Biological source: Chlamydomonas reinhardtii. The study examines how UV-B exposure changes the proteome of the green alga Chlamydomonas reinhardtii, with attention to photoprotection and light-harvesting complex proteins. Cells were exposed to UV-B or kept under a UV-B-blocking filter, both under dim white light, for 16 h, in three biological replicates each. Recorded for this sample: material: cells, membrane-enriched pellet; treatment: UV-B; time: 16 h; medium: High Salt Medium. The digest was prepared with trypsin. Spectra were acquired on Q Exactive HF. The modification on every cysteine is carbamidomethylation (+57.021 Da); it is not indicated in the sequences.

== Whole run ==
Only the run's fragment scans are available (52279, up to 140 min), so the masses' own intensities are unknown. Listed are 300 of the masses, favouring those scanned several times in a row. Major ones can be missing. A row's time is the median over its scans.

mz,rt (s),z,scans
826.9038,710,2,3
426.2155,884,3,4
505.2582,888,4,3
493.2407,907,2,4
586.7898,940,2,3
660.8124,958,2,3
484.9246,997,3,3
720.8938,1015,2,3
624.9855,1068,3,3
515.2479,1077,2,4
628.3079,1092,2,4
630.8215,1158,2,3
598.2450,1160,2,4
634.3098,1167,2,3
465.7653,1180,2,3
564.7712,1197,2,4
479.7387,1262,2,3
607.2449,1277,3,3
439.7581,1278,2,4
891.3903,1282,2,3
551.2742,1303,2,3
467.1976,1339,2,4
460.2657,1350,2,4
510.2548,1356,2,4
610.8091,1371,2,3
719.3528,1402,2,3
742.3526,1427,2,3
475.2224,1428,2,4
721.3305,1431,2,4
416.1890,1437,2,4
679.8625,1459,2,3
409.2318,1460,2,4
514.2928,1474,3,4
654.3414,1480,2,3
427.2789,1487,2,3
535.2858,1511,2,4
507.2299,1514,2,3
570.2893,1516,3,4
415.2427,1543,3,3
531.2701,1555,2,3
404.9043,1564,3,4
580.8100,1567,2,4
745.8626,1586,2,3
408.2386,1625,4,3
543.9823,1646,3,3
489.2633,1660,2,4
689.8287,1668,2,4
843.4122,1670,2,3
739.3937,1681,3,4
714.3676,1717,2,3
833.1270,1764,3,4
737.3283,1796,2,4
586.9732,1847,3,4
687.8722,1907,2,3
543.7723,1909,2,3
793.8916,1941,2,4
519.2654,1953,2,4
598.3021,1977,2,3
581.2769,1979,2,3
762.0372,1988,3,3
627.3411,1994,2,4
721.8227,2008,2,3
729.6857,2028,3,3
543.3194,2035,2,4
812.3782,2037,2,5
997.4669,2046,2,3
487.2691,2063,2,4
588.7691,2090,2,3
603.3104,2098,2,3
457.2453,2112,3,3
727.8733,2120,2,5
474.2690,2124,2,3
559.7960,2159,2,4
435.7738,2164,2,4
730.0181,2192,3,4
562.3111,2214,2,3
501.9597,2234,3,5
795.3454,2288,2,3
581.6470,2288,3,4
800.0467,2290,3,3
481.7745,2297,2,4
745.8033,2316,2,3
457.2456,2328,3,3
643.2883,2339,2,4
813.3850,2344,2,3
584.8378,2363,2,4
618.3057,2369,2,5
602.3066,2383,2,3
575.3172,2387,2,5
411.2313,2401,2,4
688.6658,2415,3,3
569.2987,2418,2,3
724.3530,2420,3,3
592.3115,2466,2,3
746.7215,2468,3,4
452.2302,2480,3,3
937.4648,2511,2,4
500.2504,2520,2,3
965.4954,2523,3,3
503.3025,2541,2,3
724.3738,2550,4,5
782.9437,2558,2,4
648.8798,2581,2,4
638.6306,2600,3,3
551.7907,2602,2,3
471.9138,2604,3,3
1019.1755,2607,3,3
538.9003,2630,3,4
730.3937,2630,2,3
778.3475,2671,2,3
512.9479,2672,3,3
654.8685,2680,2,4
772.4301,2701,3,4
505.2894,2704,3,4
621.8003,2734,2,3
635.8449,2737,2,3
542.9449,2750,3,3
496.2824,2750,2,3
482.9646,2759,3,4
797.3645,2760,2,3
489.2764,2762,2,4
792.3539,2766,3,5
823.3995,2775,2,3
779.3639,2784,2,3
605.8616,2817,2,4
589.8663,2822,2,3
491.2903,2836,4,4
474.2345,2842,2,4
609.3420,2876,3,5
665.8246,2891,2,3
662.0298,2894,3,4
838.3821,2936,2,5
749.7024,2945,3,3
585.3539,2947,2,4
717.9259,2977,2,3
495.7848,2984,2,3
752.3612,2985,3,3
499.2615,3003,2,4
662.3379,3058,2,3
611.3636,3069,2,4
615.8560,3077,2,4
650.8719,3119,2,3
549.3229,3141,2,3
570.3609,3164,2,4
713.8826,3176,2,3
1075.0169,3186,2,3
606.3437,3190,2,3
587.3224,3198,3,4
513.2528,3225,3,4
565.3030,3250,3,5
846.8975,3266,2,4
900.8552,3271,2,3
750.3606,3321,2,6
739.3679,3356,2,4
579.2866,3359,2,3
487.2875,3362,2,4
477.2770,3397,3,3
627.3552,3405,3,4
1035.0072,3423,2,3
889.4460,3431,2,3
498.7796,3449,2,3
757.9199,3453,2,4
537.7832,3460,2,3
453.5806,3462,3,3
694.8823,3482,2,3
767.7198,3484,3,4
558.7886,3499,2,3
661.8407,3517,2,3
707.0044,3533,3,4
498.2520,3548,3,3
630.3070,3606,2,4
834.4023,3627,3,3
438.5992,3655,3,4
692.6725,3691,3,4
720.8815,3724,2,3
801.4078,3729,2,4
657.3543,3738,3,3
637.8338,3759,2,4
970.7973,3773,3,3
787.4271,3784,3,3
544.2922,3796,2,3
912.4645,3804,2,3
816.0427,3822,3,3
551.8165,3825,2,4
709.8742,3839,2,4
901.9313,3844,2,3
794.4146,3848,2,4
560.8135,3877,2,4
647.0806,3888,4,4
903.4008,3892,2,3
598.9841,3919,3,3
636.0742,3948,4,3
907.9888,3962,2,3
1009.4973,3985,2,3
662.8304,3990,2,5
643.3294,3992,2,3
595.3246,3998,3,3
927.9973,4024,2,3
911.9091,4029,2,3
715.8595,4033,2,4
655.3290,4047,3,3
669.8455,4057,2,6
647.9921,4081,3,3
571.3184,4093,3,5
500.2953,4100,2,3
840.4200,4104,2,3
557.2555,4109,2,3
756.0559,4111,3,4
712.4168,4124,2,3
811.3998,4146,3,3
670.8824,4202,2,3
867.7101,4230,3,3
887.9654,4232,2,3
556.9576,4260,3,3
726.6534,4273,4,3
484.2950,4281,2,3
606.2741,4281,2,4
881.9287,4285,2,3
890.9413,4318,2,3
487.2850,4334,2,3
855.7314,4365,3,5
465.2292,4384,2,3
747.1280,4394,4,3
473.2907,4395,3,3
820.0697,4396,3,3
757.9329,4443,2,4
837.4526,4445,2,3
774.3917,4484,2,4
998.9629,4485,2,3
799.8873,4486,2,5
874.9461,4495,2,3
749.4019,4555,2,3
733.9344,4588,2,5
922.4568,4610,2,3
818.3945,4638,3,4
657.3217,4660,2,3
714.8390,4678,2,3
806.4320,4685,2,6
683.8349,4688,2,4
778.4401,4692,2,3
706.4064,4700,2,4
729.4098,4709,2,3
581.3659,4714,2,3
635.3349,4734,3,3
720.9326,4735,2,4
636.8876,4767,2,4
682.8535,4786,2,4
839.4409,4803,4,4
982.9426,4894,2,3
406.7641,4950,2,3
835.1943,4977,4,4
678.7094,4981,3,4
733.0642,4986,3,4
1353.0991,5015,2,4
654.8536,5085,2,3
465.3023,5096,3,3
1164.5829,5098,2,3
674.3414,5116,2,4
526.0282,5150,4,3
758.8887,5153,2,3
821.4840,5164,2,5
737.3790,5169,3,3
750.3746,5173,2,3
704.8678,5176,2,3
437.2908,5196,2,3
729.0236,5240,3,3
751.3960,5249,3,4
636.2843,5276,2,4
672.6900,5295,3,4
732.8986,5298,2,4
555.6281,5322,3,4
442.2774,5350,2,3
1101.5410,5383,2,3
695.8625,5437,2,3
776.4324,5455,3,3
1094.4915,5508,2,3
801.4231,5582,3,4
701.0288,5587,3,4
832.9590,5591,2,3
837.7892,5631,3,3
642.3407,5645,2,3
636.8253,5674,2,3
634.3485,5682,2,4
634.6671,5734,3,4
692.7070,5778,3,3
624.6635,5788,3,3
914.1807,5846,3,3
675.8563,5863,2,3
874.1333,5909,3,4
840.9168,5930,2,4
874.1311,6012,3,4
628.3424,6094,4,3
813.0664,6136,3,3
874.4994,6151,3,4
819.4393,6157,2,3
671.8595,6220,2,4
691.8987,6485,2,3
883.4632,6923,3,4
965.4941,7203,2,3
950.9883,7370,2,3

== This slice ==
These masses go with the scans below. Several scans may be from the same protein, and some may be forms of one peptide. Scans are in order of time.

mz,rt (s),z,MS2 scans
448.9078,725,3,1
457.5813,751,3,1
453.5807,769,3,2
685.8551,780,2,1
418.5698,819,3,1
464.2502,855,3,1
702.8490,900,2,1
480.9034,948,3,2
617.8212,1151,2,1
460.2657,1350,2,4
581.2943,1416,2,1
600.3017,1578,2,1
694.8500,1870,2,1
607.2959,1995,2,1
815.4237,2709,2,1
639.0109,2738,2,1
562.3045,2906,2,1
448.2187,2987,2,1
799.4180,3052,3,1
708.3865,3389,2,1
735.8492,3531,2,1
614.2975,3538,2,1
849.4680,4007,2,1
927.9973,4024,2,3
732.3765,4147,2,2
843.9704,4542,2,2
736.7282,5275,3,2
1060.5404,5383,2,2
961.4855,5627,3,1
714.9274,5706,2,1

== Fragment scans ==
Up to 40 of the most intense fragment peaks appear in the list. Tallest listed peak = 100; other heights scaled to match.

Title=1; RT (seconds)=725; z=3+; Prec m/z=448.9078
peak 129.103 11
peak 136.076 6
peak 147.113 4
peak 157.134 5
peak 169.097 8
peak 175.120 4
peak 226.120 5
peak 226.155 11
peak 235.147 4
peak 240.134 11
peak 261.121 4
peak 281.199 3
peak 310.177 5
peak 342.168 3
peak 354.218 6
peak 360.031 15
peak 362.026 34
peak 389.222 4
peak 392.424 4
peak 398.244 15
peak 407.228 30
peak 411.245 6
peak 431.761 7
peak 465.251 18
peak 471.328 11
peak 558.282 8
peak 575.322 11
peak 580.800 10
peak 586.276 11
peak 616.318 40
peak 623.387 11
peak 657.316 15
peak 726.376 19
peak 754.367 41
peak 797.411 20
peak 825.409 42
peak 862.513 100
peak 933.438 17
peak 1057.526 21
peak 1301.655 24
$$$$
Top candidate: LAARPTCPAPYK (confidence 0.99)
From: Uncharacterized protein (CHLRE_13g584850v5, A8HUC9)
Assigned peaks:
| m/z | ion |
|---|---|
| 616.32 | y11(2+) |
| 407.23 | y3 |
| 933.44 | y8 |
| 575.32 | y5 |
| 129.10 | y1-H2O |
| 580.80 | y10(2+) |
| 136.08 | imm. Y |
| 310.18 | y2 |
| 157.13 | a2 |
| 389.22 | y3-H2O |
| 147.11 | y1 |

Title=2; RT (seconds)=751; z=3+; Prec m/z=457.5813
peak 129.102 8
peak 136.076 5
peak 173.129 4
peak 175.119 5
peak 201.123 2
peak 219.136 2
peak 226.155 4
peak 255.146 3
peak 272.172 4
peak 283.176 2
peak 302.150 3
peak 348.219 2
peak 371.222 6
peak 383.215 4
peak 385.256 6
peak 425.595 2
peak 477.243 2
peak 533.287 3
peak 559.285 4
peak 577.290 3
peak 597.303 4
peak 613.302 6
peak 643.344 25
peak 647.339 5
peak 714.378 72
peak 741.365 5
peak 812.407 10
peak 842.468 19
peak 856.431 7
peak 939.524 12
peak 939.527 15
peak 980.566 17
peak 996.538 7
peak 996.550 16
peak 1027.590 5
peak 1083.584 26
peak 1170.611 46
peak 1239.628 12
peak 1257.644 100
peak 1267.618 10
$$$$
Top candidate: LSSSGPKAEELPR (confidence 0.99)
From: NAD-dependent epimerase/dehydratase domain-containing protein (CHLRE_10g440050v5, A8IIK4)
Assigned peaks:
| m/z | ion |
|---|---|
| 1257.64 | y12 |
| 714.38 | y6 |
| 1170.61 | y11 |
| 1083.58 | y10 |
| 643.34 | y5 |
| 842.47 | y7 |
| 996.55 | y9 |
| 939.53 | y8 |
| 1239.63 | y12-H2O |
| 385.26 | y3 |
| 175.12 | y1 |
| 173.13 | a2 |
| 226.16 | int(PK) |
| 272.17 | y2 |
| 533.29 | y10-H2O(2+) |
| 577.29 | y11-NH3(2+) |
| 255.15 | y2-NH3 |
| 283.18 | int(GPK) |
| 201.12 | b2 |

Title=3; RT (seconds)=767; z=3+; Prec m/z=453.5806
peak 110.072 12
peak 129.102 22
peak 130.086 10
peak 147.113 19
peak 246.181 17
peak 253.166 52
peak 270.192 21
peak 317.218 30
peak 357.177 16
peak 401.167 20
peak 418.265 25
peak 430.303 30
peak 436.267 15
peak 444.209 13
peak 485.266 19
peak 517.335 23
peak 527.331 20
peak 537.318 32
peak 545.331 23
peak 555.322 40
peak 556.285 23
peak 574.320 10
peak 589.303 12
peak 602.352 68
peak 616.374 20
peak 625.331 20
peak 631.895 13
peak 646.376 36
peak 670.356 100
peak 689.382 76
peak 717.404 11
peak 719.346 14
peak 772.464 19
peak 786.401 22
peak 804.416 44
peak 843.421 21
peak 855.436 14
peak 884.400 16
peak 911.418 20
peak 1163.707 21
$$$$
Top candidate: LRPSTDSGDLAVK (confidence 0.99)
From: Translation initiation factor IF-3 (CHLRE_01g001550v5, A0A2K3E4Q0)
Assigned peaks:
| m/z | ion |
|---|---|
| 670.36 | b6 |
| 689.38 | y7 |
| 602.35 | y6 |
| 253.17 | b2-NH3 |
| 804.42 | y8 |
| 555.32 | b5 |
| 537.32 | b5-H2O |
| 430.30 | y4 |
| 317.22 | y3 |
| 545.33 | y5 |
| 786.40 | y8-H2O |
| 129.10 | y1-H2O |
| 270.19 | b2 |
| 401.17 | int(PSTD) |
| 527.33 | a5 |
| 911.42 | b9-H2O |
| 147.11 | y1 |
| 246.18 | y2 |
| 357.18 | int(GDLA) |
| 436.27 | b4-H2O |
| 130.09 | y1-NH3 |

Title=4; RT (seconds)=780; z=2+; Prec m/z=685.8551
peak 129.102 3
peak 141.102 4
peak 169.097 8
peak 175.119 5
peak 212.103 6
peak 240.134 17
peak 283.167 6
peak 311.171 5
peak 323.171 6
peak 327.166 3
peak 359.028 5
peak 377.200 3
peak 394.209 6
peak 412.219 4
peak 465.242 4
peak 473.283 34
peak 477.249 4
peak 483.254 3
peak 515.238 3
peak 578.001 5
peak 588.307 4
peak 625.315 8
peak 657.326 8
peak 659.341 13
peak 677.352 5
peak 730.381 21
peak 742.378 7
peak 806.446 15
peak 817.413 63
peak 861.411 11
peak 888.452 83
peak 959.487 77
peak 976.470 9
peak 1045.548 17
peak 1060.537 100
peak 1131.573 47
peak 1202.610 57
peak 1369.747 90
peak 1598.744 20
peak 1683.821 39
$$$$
Top candidate: APAATAASAADGAVAR (confidence 0.99)
From: Uncharacterized protein (CHLRE_12g530850v5, A0A2K3D4T2)
Assigned peaks:
| m/z | ion |
|---|---|
| 1060.54 | y12 |
| 888.45 | y10 |
| 959.49 | y11 |
| 817.41 | y9 |
| 1202.61 | y14 |
| 1131.57 | y13 |
| 473.28 | y5 |
| 730.38 | y8 |
| 240.13 | b3 |
| 659.34 | y7 |
| 169.10 | b2 |
| 394.21 | b5-H2O |
| 175.12 | y1 |
| 311.17 | b4 |
| 465.24 | b6-H2O |
| 412.22 | b5 |
| 588.31 | y6 |
| 141.10 | a2 |
| 483.25 | b6 |

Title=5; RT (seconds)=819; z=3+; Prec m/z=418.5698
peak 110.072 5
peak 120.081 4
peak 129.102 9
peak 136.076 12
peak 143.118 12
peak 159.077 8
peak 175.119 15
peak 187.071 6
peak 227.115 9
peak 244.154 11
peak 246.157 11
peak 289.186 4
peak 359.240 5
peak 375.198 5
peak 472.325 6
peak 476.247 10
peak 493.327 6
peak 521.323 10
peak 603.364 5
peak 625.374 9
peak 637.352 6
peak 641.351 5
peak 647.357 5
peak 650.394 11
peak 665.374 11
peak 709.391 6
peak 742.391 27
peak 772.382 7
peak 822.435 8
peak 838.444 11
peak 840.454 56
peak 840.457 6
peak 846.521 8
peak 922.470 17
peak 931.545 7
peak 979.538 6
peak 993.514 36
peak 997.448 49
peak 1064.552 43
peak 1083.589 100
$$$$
Top candidate: GLSRPPGLTEAR (confidence 0.99)
From: RAP domain-containing protein (CHLRE_02g109050v5, A0A2K3E2S5)
Assigned peaks:
| m/z | ion |
|---|---|
| 1083.59 | y10 |
| 175.12 | y1 |
| 143.12 | a2 |
| 665.37 | b7 |
| 246.16 | y2 |
| 476.25 | y4 |
| 979.54 | y9-NH3 |
| 840.46 | y8 |
| 647.36 | b7-H2O |
| 375.20 | y3 |

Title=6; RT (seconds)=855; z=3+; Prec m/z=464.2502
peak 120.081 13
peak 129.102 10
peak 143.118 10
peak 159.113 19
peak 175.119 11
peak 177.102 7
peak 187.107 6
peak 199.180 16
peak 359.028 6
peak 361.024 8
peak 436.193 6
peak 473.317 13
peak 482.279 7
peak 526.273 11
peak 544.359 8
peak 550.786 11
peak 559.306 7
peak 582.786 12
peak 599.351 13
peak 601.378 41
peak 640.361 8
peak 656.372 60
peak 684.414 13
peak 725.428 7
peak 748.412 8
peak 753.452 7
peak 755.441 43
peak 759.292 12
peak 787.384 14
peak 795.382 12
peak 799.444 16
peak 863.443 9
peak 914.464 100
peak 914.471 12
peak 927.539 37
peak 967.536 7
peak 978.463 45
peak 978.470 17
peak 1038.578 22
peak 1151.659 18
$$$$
Top candidate: IISVDDM(ox)GAGIKR (confidence 0.99)
From: Pyruvate kinase (CHLRE_06g280950v5, A0A2K3DPM5)
Assigned peaks:
| m/z | ion |
|---|---|
| 601.38 | y6 |
| 978.47 | y9 |
| 799.44 | y8-CH4SO |
| 199.18 | a2 |
| 473.32 | y4 |
| 684.41 | y7-CH4SO |
| 914.47 | y9-CH4SO |
| 582.79 | y11(2+) |
| 175.12 | y1 |
| 550.79 | y11-CH4SO(2+) |
| 863.44 | y8 |
| 544.36 | y5 |
| 748.41 | y7 |

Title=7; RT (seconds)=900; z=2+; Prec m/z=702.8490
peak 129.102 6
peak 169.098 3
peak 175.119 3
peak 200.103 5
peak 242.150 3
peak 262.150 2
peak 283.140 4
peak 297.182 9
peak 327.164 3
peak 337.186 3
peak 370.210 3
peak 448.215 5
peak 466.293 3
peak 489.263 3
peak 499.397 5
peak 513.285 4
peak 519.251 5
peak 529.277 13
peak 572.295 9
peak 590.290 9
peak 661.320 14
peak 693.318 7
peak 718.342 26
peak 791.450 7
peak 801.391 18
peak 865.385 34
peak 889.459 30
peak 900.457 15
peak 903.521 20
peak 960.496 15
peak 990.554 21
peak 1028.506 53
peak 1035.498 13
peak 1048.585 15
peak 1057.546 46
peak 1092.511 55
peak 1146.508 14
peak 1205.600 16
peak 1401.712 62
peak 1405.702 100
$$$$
Top candidate: GAALGAVM(ox)GAAAGESR (confidence 0.99)
From: ADP-ribosylglycohydrolase (CHLRE_01g016150v5, A0A2K3E5T3)
Assigned peaks:
| m/z | ion |
|---|---|
| 1092.51 | y12 |
| 1028.51 | y12-CH4SO |
| 865.39 | y9 |
| 718.34 | y8 |
| 801.39 | y9-CH4SO |
| 1205.60 | y13 |
| 900.46 | y10-CH4SO |
| 661.32 | y7 |
| 1035.50 | y11 |
| 590.29 | y6 |
| 200.10 | b3 |
| 448.22 | y4 |
| 519.25 | y5 |
| 175.12 | y1 |
| 370.21 | b5 |
| 242.15 | int(ALG) |
| 262.15 | y2 |

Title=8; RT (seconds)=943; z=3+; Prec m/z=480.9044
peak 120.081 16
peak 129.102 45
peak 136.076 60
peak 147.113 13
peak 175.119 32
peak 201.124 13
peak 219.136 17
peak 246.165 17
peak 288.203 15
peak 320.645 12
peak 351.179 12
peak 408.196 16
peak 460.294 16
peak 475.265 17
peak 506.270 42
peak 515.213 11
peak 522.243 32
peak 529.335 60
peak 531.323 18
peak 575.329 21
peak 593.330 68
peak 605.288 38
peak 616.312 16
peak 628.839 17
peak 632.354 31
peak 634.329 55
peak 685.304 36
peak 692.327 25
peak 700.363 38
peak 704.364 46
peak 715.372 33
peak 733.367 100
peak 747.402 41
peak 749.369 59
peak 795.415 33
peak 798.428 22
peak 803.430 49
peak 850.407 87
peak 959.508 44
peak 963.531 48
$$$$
Top candidate: AGHAANYYSIM(ox)VK (confidence 0.90)
From: RabGAP/TBC protein (CHLREDRAFT_195581, A0ABF7PHG5)
Assigned peaks:
| m/z | ion |
|---|---|
| 593.33 | y5 |
| 136.08 | imm. Y |
| 529.34 | y5-CH4SO |
| 129.10 | y1-H2O |
| 685.30 | b7 |
| 522.24 | b6 |
| 575.33 | y5-H2O |
| 408.20 | b5 |
| 147.11 | y1 |

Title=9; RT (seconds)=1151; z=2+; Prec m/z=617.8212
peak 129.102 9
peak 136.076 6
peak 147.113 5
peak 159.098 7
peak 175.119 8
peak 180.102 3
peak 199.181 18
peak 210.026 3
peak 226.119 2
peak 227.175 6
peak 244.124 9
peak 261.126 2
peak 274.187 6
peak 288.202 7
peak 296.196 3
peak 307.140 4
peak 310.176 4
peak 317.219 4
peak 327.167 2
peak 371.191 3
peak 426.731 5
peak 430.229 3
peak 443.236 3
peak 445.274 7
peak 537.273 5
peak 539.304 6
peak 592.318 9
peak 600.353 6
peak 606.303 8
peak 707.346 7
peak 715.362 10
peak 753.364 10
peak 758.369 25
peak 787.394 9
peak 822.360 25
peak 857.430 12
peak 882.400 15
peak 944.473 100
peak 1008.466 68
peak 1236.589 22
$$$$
Relative to scan 6, the neutral mass is about 156.10 Da lighter. Moved by the same mass: that scan's y4 to 317.22 (y3 here), y6 to 445.27 (y5 here), y7 to 592.32 (y6 here), y8 to 707.35 (y7 here), y9 to 822.36 (y8 here).
Top candidate: IISVDDM(ox)GAGIK (confidence 0.99)
From: Pyruvate kinase (CHLRE_06g280950v5, A0A2K3DPM5)
Assigned peaks:
| m/z | ion |
|---|---|
| 944.47 | y10-CH4SO |
| 1008.47 | y10 |
| 822.36 | y8 |
| 758.37 | y8-CH4SO |
| 199.18 | a2 |
| 592.32 | y6 |
| 129.10 | y1-H2O |
| 707.35 | y7 |
| 445.27 | y5 |
| 227.18 | b2 |
| 147.11 | y1 |
| 317.22 | y3 |
| 296.20 | b3-H2O |

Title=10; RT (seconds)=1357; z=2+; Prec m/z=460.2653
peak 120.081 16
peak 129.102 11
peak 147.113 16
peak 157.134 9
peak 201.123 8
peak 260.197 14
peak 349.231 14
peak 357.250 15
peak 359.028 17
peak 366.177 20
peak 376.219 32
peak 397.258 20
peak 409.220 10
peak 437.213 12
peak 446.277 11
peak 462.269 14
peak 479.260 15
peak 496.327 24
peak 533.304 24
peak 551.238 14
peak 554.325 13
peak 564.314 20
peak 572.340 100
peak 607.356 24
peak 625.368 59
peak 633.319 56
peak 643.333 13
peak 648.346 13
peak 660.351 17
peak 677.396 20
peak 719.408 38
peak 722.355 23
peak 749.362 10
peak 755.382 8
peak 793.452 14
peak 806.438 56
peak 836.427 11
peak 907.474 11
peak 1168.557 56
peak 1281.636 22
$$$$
Top candidate: ISFPVTQK (confidence 0.99)
From: 60S ribosomal protein L18a (CHLRE_01g047750v5, A8HN50)
Assigned peaks:
| m/z | ion |
|---|---|
| 572.34 | y5 |
| 806.44 | y7 |
| 719.41 | y6 |
| 376.22 | y3 |
| 147.11 | y1 |
| 120.08 | imm. F |
| 554.33 | y5-H2O |
| 129.10 | y1-H2O |
| 201.12 | b2 |

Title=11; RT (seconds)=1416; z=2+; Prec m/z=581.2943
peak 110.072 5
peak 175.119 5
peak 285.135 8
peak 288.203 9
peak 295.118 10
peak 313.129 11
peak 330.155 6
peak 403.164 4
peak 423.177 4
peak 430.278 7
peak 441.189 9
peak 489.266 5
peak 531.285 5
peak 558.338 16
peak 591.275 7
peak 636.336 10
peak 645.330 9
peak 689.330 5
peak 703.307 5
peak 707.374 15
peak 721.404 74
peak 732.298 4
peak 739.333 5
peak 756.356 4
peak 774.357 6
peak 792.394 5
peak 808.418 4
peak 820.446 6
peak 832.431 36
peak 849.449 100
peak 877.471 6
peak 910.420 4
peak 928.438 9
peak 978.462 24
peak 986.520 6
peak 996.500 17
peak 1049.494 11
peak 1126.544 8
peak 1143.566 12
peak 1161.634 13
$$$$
Top candidate: (fo)-FHQYQVVGR (confidence 0.85)
From: 60S ribosomal protein L18a (CHLRE_01g047750v5, A8HN50)
Assigned peaks:
| m/z | ion |
|---|---|
| 849.45 | y7 |
| 721.40 | y6 |
| 832.43 | y7-NH3 |
| 558.34 | y5 |
| 313.13 | b2 |
| 295.12 | b2-H2O |
| 441.19 | b3 |
| 285.14 | a2 |
| 430.28 | y4 |
| 986.52 | y8 |
| 175.12 | y1 |
| 110.07 | imm. H |
| 423.18 | b3-H2O |

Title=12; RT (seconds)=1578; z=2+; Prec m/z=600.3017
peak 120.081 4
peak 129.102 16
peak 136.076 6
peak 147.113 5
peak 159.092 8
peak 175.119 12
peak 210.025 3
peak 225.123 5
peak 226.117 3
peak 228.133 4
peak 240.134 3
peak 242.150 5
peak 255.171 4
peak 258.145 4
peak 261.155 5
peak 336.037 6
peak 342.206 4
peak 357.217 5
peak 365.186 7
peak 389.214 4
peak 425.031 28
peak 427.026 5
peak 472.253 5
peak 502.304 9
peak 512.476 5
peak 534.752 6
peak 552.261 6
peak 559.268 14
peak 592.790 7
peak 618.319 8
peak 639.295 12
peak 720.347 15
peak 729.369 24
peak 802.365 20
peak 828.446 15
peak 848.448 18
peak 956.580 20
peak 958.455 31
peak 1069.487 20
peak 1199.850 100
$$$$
Top candidate: LQGVYSFEEK (confidence 0.99)
From: Uncharacterized protein (CHLRE_12g516450v5, A8JHY4)
Assigned peaks:
| m/z | ion |
|---|---|
| 958.46 | y8 |
| 1069.49 | y9-NH3 |
| 802.37 | y6 |
| 129.10 | y1-H2O |
| 639.30 | y5 |
| 136.08 | imm. Y |
| 534.75 | y9-H2O(2+) |
| 552.26 | y4 |
| 242.15 | b2 |
| 147.11 | y1 |
| 225.12 | b2-NH3 |
| 120.08 | imm. F |
| 258.15 | y2-H2O |

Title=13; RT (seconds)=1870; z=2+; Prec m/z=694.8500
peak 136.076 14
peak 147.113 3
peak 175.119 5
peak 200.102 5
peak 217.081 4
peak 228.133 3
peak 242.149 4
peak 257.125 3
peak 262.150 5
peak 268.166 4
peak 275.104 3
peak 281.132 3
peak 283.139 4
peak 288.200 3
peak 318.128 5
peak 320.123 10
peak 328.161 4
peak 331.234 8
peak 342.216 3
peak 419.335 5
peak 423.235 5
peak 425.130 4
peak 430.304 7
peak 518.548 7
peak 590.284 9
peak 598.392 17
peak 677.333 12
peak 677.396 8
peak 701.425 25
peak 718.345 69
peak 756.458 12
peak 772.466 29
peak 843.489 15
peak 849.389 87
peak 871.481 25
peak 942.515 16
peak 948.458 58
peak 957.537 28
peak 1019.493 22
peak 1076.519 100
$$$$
Against scan 7, the neutral mass is about 16.00 Da lighter. Shared peaks include scan 7's b3, y1, y2, y6 and y8. Moved by the same mass: scan 7's y9 to 849.39, y11 to 1019.49, y12 to 1076.52.
Top candidate: GAALGAVMGAAAGESR (confidence 0.99)
From: ADP-ribosylglycohydrolase (CHLRE_01g016150v5, A0A2K3E5T3)
Assigned peaks:
| m/z | ion |
|---|---|
| 1076.52 | y12 |
| 849.39 | y9 |
| 718.35 | y8 |
| 948.46 | y10 |
| 1019.49 | y11 |
| 590.28 | y6 |
| 423.24 | b6-H2O |
| 175.12 | y1 |
| 262.15 | y2 |
| 200.10 | b3 |
| 242.15 | int(ALG) |
| 217.08 | int(ES) |
| 228.13 | int(GAV) |

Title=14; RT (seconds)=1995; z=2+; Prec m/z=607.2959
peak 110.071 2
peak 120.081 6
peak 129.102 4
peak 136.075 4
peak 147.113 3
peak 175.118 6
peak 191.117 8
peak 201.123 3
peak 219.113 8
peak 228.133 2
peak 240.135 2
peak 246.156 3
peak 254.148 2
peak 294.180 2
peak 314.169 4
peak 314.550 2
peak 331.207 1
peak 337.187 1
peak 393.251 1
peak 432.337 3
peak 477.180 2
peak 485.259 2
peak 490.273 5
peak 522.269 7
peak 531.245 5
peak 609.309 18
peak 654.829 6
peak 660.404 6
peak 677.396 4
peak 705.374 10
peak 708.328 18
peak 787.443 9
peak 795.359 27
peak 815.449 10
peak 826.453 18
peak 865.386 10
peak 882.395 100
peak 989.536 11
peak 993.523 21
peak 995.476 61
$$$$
Top candidate: AFLSSGEFEAR (confidence 0.99)
From: RAP domain-containing protein (CHLRE_02g109050v5, A0A2K3E2S5)
Assigned peaks:
| m/z | ion |
|---|---|
| 882.40 | y8 |
| 995.48 | y9 |
| 795.36 | y7 |
| 708.33 | y6 |
| 219.11 | b2 |
| 191.12 | a2 |
| 522.27 | y4 |
| 175.12 | y1 |
| 120.08 | imm. F |
| 246.16 | y2 |
| 201.12 | int(LS) |

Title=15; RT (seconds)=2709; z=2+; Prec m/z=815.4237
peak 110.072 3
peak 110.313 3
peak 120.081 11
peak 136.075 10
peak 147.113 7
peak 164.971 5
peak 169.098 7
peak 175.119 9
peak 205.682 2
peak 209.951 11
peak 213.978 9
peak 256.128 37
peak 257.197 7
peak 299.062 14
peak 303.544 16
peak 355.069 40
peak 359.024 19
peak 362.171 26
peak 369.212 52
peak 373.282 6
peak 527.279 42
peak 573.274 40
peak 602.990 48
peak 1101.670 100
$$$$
Top candidate: unassigned

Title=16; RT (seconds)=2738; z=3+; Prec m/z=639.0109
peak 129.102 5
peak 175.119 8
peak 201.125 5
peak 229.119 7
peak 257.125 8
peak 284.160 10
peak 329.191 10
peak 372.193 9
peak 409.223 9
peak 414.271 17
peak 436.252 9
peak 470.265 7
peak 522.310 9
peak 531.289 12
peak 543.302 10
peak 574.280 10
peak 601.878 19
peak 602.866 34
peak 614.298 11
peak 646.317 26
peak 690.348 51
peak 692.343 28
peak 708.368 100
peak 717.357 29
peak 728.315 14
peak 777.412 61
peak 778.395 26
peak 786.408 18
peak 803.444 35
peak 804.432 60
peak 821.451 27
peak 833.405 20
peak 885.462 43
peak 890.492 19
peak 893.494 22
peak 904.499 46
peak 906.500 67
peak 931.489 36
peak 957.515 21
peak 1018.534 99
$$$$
Top candidate: VLDKTGDGVVTLADLENR (confidence 0.90)
From: EF-hand domain-containing protein (CHLRE_03g197500v5, A0A2K3DYQ5)
Assigned peaks:
| m/z | ion |
|---|---|
| 885.46 | b9 |
| 931.49 | y8 |
| 717.36 | y6 |
| 646.32 | y5 |
| 786.41 | b8 |
| 531.29 | y4 |
| 543.30 | b11(2+) |
| 175.12 | y1 |

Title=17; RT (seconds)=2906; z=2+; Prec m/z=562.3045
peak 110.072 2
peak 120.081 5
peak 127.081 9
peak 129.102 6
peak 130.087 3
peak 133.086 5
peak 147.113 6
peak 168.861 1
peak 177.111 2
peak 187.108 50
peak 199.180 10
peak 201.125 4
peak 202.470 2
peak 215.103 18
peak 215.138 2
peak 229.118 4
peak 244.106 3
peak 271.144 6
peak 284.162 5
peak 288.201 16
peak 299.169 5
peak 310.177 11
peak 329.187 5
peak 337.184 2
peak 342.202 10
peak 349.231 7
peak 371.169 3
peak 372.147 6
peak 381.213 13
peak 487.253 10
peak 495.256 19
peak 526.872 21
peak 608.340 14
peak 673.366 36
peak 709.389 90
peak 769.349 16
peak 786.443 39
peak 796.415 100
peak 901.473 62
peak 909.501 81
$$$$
Top candidate: DVLSTLNAYK (confidence 0.99)
From: Phosphate transporter (PTB2, Q8LP67)
Assigned peaks:
| m/z | ion |
|---|---|
| 796.42 | y7 |
| 709.39 | y6 |
| 909.50 | y8 |
| 187.11 | a2 |
| 495.26 | y4 |
| 215.10 | b2 |
| 608.34 | y5 |
| 381.21 | y3 |
| 310.18 | y2 |
| 129.10 | y1-H2O |
| 147.11 | y1 |
| 299.17 | int(LNA) |
| 201.13 | int(LS) |
| 130.09 | y1-NH3 |
| 215.14 | int(TL) |

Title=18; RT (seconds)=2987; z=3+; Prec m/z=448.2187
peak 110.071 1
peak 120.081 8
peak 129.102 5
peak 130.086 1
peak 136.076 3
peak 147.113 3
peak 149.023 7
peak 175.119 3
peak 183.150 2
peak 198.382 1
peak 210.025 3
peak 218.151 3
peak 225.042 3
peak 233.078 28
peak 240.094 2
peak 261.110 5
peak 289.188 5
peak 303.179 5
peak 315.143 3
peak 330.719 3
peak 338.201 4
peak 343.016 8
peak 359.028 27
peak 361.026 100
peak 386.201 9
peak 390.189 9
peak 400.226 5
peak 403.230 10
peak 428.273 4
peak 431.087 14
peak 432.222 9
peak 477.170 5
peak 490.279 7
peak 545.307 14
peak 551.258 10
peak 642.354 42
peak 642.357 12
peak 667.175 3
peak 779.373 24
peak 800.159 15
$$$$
Top candidate: no confident match

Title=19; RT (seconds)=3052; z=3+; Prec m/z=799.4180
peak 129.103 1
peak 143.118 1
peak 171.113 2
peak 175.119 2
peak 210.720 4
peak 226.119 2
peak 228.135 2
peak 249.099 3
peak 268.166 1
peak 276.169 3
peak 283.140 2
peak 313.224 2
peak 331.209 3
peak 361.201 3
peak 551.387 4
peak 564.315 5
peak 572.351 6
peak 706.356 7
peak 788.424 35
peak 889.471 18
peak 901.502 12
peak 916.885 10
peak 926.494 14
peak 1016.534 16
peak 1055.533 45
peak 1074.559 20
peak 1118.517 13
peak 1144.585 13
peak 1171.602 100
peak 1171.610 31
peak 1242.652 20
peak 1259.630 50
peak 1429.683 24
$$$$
Top candidate: DGNDKVLLAEVAPGQGETLASGVR (confidence 0.90)
From: CBM20 domain-containing protein (CHLRE_17g719900v5, A0A2K3CQ83)
Assigned peaks:
| m/z | ion |
|---|---|
| 1055.53 | b10 |
| 1171.61 | y12 |
| 1242.65 | y13 |
| 1074.56 | y11 |
| 889.47 | y9 |
| 926.49 | b9 |
| 331.21 | y3 |
| 283.14 | int(PGQ) |
| 175.12 | y1 |
| 226.12 | int(APG) |
| 268.17 | int(VAP) |

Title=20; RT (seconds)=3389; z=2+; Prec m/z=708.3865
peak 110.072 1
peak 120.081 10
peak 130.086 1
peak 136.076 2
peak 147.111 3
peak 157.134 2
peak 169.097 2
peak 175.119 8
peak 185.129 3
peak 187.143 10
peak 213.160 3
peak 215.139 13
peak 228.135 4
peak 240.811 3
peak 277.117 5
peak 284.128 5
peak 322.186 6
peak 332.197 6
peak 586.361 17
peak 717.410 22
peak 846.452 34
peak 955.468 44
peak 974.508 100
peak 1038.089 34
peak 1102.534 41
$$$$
Top candidate: TLVQQEMVAALGR (confidence 0.99)
From: Glutamyl-tRNA(Gln) amidotransferase subunit A, chloroplastic/mitochondrial (GATA, A8IIN4)
Assigned peaks:
| m/z | ion |
|---|---|
| 974.51 | y9 |
| 846.45 | y8 |
| 717.41 | y7 |
| 586.36 | y6 |
| 215.14 | b2 |
| 187.14 | a2 |
| 175.12 | y1 |
| 228.14 | int(VQ) |
| 213.16 | int(LV) |
| 185.13 | int(AL) |
| 157.13 | int(AL-CO) |

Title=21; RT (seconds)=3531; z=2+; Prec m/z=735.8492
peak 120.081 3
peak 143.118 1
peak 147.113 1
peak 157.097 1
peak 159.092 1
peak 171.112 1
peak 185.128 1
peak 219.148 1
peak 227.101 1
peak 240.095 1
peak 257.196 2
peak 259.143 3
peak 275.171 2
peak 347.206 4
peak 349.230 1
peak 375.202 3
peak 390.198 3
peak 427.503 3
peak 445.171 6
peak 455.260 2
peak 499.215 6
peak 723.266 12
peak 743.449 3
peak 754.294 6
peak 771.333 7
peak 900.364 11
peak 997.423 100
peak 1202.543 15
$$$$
Top candidate: VGLGFPEW(diox)YDAGK (confidence 0.90)
From: Chlorophyll a-b binding protein, chloroplastic (LhcI-7, Q75VY4)
Assigned peaks:
| m/z | ion |
|---|---|
| 997.42 | y8 |
| 900.36 | y7 |
| 771.33 | y6 |
| 499.22 | y8(2+) |
| 445.17 | int(PEW(diox)) |
| 120.08 | imm. F |
| 375.20 | int(GLGF) |
| 390.20 | y4 |
| 275.17 | y3 |
| 159.09 | imm. W |
| 227.10 | int(PE) |
| 157.10 | b2 |
| 147.11 | y1 |
| 143.12 | int(GL-CO) |
| 171.11 | int(GL) |

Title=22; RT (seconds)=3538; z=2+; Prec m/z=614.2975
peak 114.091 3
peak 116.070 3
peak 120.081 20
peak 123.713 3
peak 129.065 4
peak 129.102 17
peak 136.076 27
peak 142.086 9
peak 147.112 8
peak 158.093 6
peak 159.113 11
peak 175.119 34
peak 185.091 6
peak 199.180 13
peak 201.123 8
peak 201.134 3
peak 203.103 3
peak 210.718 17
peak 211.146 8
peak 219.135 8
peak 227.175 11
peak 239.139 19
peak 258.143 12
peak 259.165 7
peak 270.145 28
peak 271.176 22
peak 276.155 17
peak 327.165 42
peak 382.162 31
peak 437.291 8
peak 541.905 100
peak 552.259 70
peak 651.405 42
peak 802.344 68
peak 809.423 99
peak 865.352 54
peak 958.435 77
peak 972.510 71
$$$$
Compared with scan 12, the neutral mass is about 27.99 Da heavier. Shared peaks include that scan's y1, y4 and y8. Shifted by that mass: that scan's b2 to 270.15.
Top candidate: (fo)-LQGVYSFEEK (confidence 0.90)
From: Uncharacterized protein (CHLRE_12g516450v5, A8JHY4)
Assigned peaks:
| m/z | ion |
|---|---|
| 958.44 | y8 |
| 552.26 | y4 |
| 327.17 | b3 |
| 270.15 | b2 |
| 136.08 | imm. Y |
| 120.08 | imm. F |
| 129.10 | y1-H2O |
| 276.16 | y2 |
| 258.14 | y2-H2O |
| 142.09 | b1 |
| 147.11 | y1 |
| 114.09 | a1 |

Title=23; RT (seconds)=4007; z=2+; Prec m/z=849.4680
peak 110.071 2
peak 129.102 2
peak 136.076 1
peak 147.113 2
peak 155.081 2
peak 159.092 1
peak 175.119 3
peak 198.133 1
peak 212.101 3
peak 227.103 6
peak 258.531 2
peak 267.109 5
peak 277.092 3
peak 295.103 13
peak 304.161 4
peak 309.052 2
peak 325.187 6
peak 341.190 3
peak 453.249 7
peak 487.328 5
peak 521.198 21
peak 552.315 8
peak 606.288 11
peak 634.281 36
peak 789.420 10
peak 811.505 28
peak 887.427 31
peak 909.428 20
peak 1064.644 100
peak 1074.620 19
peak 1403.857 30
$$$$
Top candidate: (fo)-EHPEIPGVPNLQVIK (confidence 0.35)
From: Plectin/eS10 N-terminal domain-containing protein (CHLRE_09g411100v5, A8J4Q3), if the peptide is right
Assigned peaks:
| m/z | ion |
|---|---|
| 1064.64 | y10 |
| 634.28 | b5 |
| 887.43 | b8 |
| 811.51 | y7 |
| 521.20 | b4 |
| 295.10 | b2 |
| 606.29 | a5 |
| 552.32 | int(PNLQV) |
| 227.10 | int(PE) |
| 325.19 | int(PNL) |
| 487.33 | y4 |
| 267.11 | a2 |
| 212.10 | int(PN) |
| 277.09 | b2-H2O |
| 110.07 | imm. H |
| 155.08 | int(PG) |
| 147.11 | y1 |
| 129.10 | y1-H2O |

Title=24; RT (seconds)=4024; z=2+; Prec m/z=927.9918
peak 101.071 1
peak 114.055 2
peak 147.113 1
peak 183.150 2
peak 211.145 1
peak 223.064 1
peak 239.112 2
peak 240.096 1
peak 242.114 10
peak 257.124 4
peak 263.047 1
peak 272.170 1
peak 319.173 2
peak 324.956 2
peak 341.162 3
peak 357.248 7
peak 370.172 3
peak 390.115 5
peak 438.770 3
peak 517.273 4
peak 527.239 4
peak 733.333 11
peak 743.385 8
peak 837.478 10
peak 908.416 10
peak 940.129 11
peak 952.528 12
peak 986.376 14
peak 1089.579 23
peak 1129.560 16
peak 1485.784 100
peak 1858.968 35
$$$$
Top candidate: (ac)-AQQPVTVHDLYGFPIK (confidence 0.99)
From: RabGAP/TBC protein (CHLREDRAFT_195581, A0ABF7PHG5)
Assigned peaks:
| m/z | ion |
|---|---|
| 1485.78 | y13 |
| 1089.58 | y9 |
| 952.53 | y8 |
| 837.48 | y7 |
| 242.11 | b2 |
| 357.25 | y3 |
| 257.12 | int(QQ) |
| 370.17 | b3 |
| 114.06 | b1 |
| 183.15 | int(PI-CO) |
| 147.11 | y1 |
| 101.07 | imm. Q |
| 211.15 | int(PI) |

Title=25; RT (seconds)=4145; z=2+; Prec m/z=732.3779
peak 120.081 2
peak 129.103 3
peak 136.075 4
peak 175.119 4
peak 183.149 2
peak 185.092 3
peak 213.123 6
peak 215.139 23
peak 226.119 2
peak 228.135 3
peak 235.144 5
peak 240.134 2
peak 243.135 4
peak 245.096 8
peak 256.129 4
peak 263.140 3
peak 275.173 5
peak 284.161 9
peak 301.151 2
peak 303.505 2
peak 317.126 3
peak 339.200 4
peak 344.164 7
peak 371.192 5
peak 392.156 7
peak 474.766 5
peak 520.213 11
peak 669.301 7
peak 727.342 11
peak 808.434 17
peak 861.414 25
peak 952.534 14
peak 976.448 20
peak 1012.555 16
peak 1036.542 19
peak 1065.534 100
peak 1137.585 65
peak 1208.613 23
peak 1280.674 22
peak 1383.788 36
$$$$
Top candidate: SPAATDLASLFAGSR (confidence 0.90)
From: Glutamyl-tRNA(Gln) amidotransferase subunit A, chloroplastic/mitochondrial (GATA, A8IIN4)
Assigned peaks:
| m/z | ion |
|---|---|
| 1137.59 | y11 |
| 1036.54 | y10 |
| 808.43 | y8 |
| 256.13 | b3 |
| 175.12 | y1 |
| 185.09 | b2 |
| 228.14 | a3 |
| 120.08 | imm. F |
| 240.13 | int(PAA) |

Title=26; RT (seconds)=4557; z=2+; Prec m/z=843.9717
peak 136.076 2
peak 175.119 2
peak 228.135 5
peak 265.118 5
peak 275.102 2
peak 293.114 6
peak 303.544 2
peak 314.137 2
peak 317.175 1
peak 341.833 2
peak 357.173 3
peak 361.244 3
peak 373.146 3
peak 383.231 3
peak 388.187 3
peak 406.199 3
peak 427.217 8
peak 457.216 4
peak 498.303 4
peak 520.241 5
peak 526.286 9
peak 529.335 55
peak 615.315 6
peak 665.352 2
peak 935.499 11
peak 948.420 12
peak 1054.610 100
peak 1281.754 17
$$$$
Top candidate: EYLNLPSEIVPATLK (confidence 0.90)
From: Plectin/eS10 N-terminal domain-containing protein (CHLRE_09g411100v5, A8J4Q3)
Assigned peaks:
| m/z | ion |
|---|---|
| 1054.61 | y10 |
| 529.34 | y5 |
| 1281.75 | y12 |
| 526.29 | int(PSEIV) |
| 427.22 | int(LPSE) |
| 615.32 | b5-H2O |
| 293.11 | b2 |
| 228.14 | int(LN) |
| 265.12 | a2 |
| 520.24 | b4 |
| 388.19 | b3-H2O |
| 383.23 | int(PATL) |
| 361.24 | y3 |
| 406.20 | b3 |
| 314.14 | int(PSE) |
| 275.10 | b2-H2O |
| 136.08 | imm. Y |

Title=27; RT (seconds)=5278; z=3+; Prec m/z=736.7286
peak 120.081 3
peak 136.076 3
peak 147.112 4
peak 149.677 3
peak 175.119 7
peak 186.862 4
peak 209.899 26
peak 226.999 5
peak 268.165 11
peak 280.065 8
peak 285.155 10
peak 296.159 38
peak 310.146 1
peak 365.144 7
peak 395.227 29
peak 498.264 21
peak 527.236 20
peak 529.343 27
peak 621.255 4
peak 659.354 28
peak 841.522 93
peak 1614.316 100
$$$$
Top candidate: AAAAAAAAAGEEGGAGAVGALAGLLAR (confidence 0.60)
From: Signal recognition particle subunit SRP72 (CHLRE_03g182500v5, A8JH66), if the peptide is right
Assigned peaks:
| m/z | ion |
|---|---|
| 841.52 | y9 |
| 529.34 | y5 |
| 498.26 | b7 |
| 285.16 | b4 |
| 175.12 | y1 |

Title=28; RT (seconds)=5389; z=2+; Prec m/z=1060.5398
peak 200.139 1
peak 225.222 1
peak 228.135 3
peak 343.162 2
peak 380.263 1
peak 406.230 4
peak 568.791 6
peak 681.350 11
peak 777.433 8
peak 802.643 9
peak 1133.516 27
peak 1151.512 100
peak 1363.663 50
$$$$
Top candidate: NLDLTSILVPEEDGAFTGTK (confidence 0.90)
From: Pyruvate kinase (CHLRE_06g280950v5, A0A2K3DPM5)
Assigned peaks:
| m/z | ion |
|---|---|
| 1151.51 | y11 |
| 1363.66 | y13 |
| 1133.52 | y11-H2O |
| 681.35 | y7 |
| 406.23 | y4 |
| 228.14 | b2 |
| 343.16 | b3 |
| 200.14 | a2 |

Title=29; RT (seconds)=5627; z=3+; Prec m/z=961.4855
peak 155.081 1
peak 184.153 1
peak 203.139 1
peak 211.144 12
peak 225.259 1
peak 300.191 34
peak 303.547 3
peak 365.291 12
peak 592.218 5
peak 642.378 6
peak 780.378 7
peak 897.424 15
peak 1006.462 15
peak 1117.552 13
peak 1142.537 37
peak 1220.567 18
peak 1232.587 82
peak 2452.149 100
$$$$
Top candidate: GPLDNLADHLADPNHVNFATNGVSIPIA (confidence 0.90)
From: a variant or close relative of Chlorophyll a-b binding protein, chloroplastic (LhcI-7, Q75VY4)
Assigned peaks:
| m/z | ion |
|---|---|
| 2452.15 | b24-H2O |
| 1232.59 | b12 |
| 1142.54 | b22(2+) |
| 300.19 | y3 |
| 897.42 | b17(2+) |
| 1117.55 | b11 |
| 211.14 | int(PL) |
| 155.08 | b2 |
| 203.14 | y2 |

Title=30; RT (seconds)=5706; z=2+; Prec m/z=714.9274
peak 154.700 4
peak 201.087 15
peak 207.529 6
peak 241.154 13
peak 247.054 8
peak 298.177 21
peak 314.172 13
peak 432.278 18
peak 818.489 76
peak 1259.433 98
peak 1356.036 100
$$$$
Top candidate: AELIALPAFAALTK (confidence 0.90)
From: RAP domain-containing protein (CHLRE_02g109050v5, A0A2K3E2S5)
Assigned peaks:
| m/z | ion |
|---|---|
| 818.49 | y8 |
| 432.28 | y4 |
| 201.09 | b2 |
| 314.17 | b3 |

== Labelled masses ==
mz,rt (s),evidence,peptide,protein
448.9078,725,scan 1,LAARPTCPAPYK,Uncharacterized protein (A8HUC9)
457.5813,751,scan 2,LSSSGPKAEELPR,NAD-dependent epimerase/dehydratase domain-containing protein (A8IIK4)
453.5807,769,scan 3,LRPSTDSGDLAVK,Translation initiation factor IF-3 (A0A2K3E4Q0)
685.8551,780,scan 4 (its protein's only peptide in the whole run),APAATAASAADGAVAR,Uncharacterized protein (A0A2K3D4T2) (rests on one peptide)
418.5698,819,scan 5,GLSRPPGLTEAR,RAP domain-containing protein (A0A2K3E2S5)
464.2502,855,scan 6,IISVDDM(ox)GAGIKR,Pyruvate kinase (A0A2K3DPM5)
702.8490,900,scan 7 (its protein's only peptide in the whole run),GAALGAVM(ox)GAAAGESR,ADP-ribosylglycohydrolase (A0A2K3E5T3) (rests on one peptide)
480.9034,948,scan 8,AGHAANYYSIM(ox)VK,RabGAP/TBC protein (A0ABF7PHG5)
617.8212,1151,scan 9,IISVDDM(ox)GAGIK,Pyruvate kinase (A0A2K3DPM5)
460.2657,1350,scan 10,ISFPVTQK,60S ribosomal protein L18a (A8HN50)
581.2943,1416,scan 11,(fo)-FHQYQVVGR,60S ribosomal protein L18a (A8HN50)
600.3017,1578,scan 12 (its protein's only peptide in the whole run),LQGVYSFEEK,Uncharacterized protein (A8JHY4) (rests on one peptide)
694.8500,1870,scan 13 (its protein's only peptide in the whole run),GAALGAVMGAAAGESR,ADP-ribosylglycohydrolase (A0A2K3E5T3) (rests on one peptide)
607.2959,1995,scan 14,AFLSSGEFEAR,RAP domain-containing protein (A0A2K3E2S5)
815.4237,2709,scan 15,unknown,-
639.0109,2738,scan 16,VLDKTGDGVVTLADLENR,EF-hand domain-containing protein (A0A2K3DYQ5)
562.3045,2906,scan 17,DVLSTLNAYK,PTB2
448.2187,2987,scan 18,unknown,-
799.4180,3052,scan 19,DGNDKVLLAEVAPGQGETLASGVR,CBM20 domain-containing protein (A0A2K3CQ83)
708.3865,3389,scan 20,TLVQQEMVAALGR,GATA
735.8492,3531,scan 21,VGLGFPEW(diox)YDAGK,LhcI-7
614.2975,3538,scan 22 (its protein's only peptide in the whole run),(fo)-LQGVYSFEEK,Uncharacterized protein (A8JHY4) (rests on one peptide)
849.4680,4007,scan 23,(fo)-EHPEIPGVPNLQVIK (only a guess),"Plectin/eS10 N-terminal domain-containing protein (A8J4Q3), if the peptide is right"
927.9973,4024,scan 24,(ac)-AQQPVTVHDLYGFPIK,RabGAP/TBC protein (A0ABF7PHG5)
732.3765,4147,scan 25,SPAATDLASLFAGSR,GATA
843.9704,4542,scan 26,EYLNLPSEIVPATLK,Plectin/eS10 N-terminal domain-containing protein (A8J4Q3)
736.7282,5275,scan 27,AAAAAAAAAGEEGGAGAVGALAGLLAR (uncertain),"Signal recognition particle subunit SRP72 (A8JH66), if the peptide is right"
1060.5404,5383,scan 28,NLDLTSILVPEEDGAFTGTK,Pyruvate kinase (A0A2K3DPM5)
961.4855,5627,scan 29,GPLDNLADHLADPNHVNFATNGVSIPIA,a variant or close relative of LhcI-7
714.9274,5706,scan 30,AELIALPAFAALTK,RAP domain-containing protein (A0A2K3E2S5)

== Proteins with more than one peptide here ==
- Scans 5, 14 and 30: 3 peptides of RAP domain-containing protein (CHLRE_02g109050v5, A0A2K3E2S5). These scans cover residues 194-205, 259-272 and 352-362 of its 891 residues.
- Scans 6, 9 and 28: 3 peptides of Pyruvate kinase (CHLRE_06g280950v5, A0A2K3DPM5). These scans cover residues 10-29 and 643-655 of its 732 residues.
- Scans 8 and 24: 2 peptides of RabGAP/TBC protein (CHLREDRAFT_195581, A0ABF7PHG5). These scans cover residues 2-17 and 84-96 of its 462 residues.
- Scans 10 and 11: 2 peptides of 60S ribosomal protein L18a (CHLRE_01g047750v5, A8HN50). These scans cover residues 9-17 and 152-159 of its 182 residues.
- Scans 20 and 25: 2 peptides of Glutamyl-tRNA(Gln) amidotransferase subunit A, chloroplastic/mitochondrial (GATA, A8IIN4). These scans cover residues 370-384 and 420-432 of its 533 residues.
- Scans 21 and 29: 2 peptides of Chlorophyll a-b binding protein, chloroplastic (LhcI-7, Q75VY4) or of its close relatives.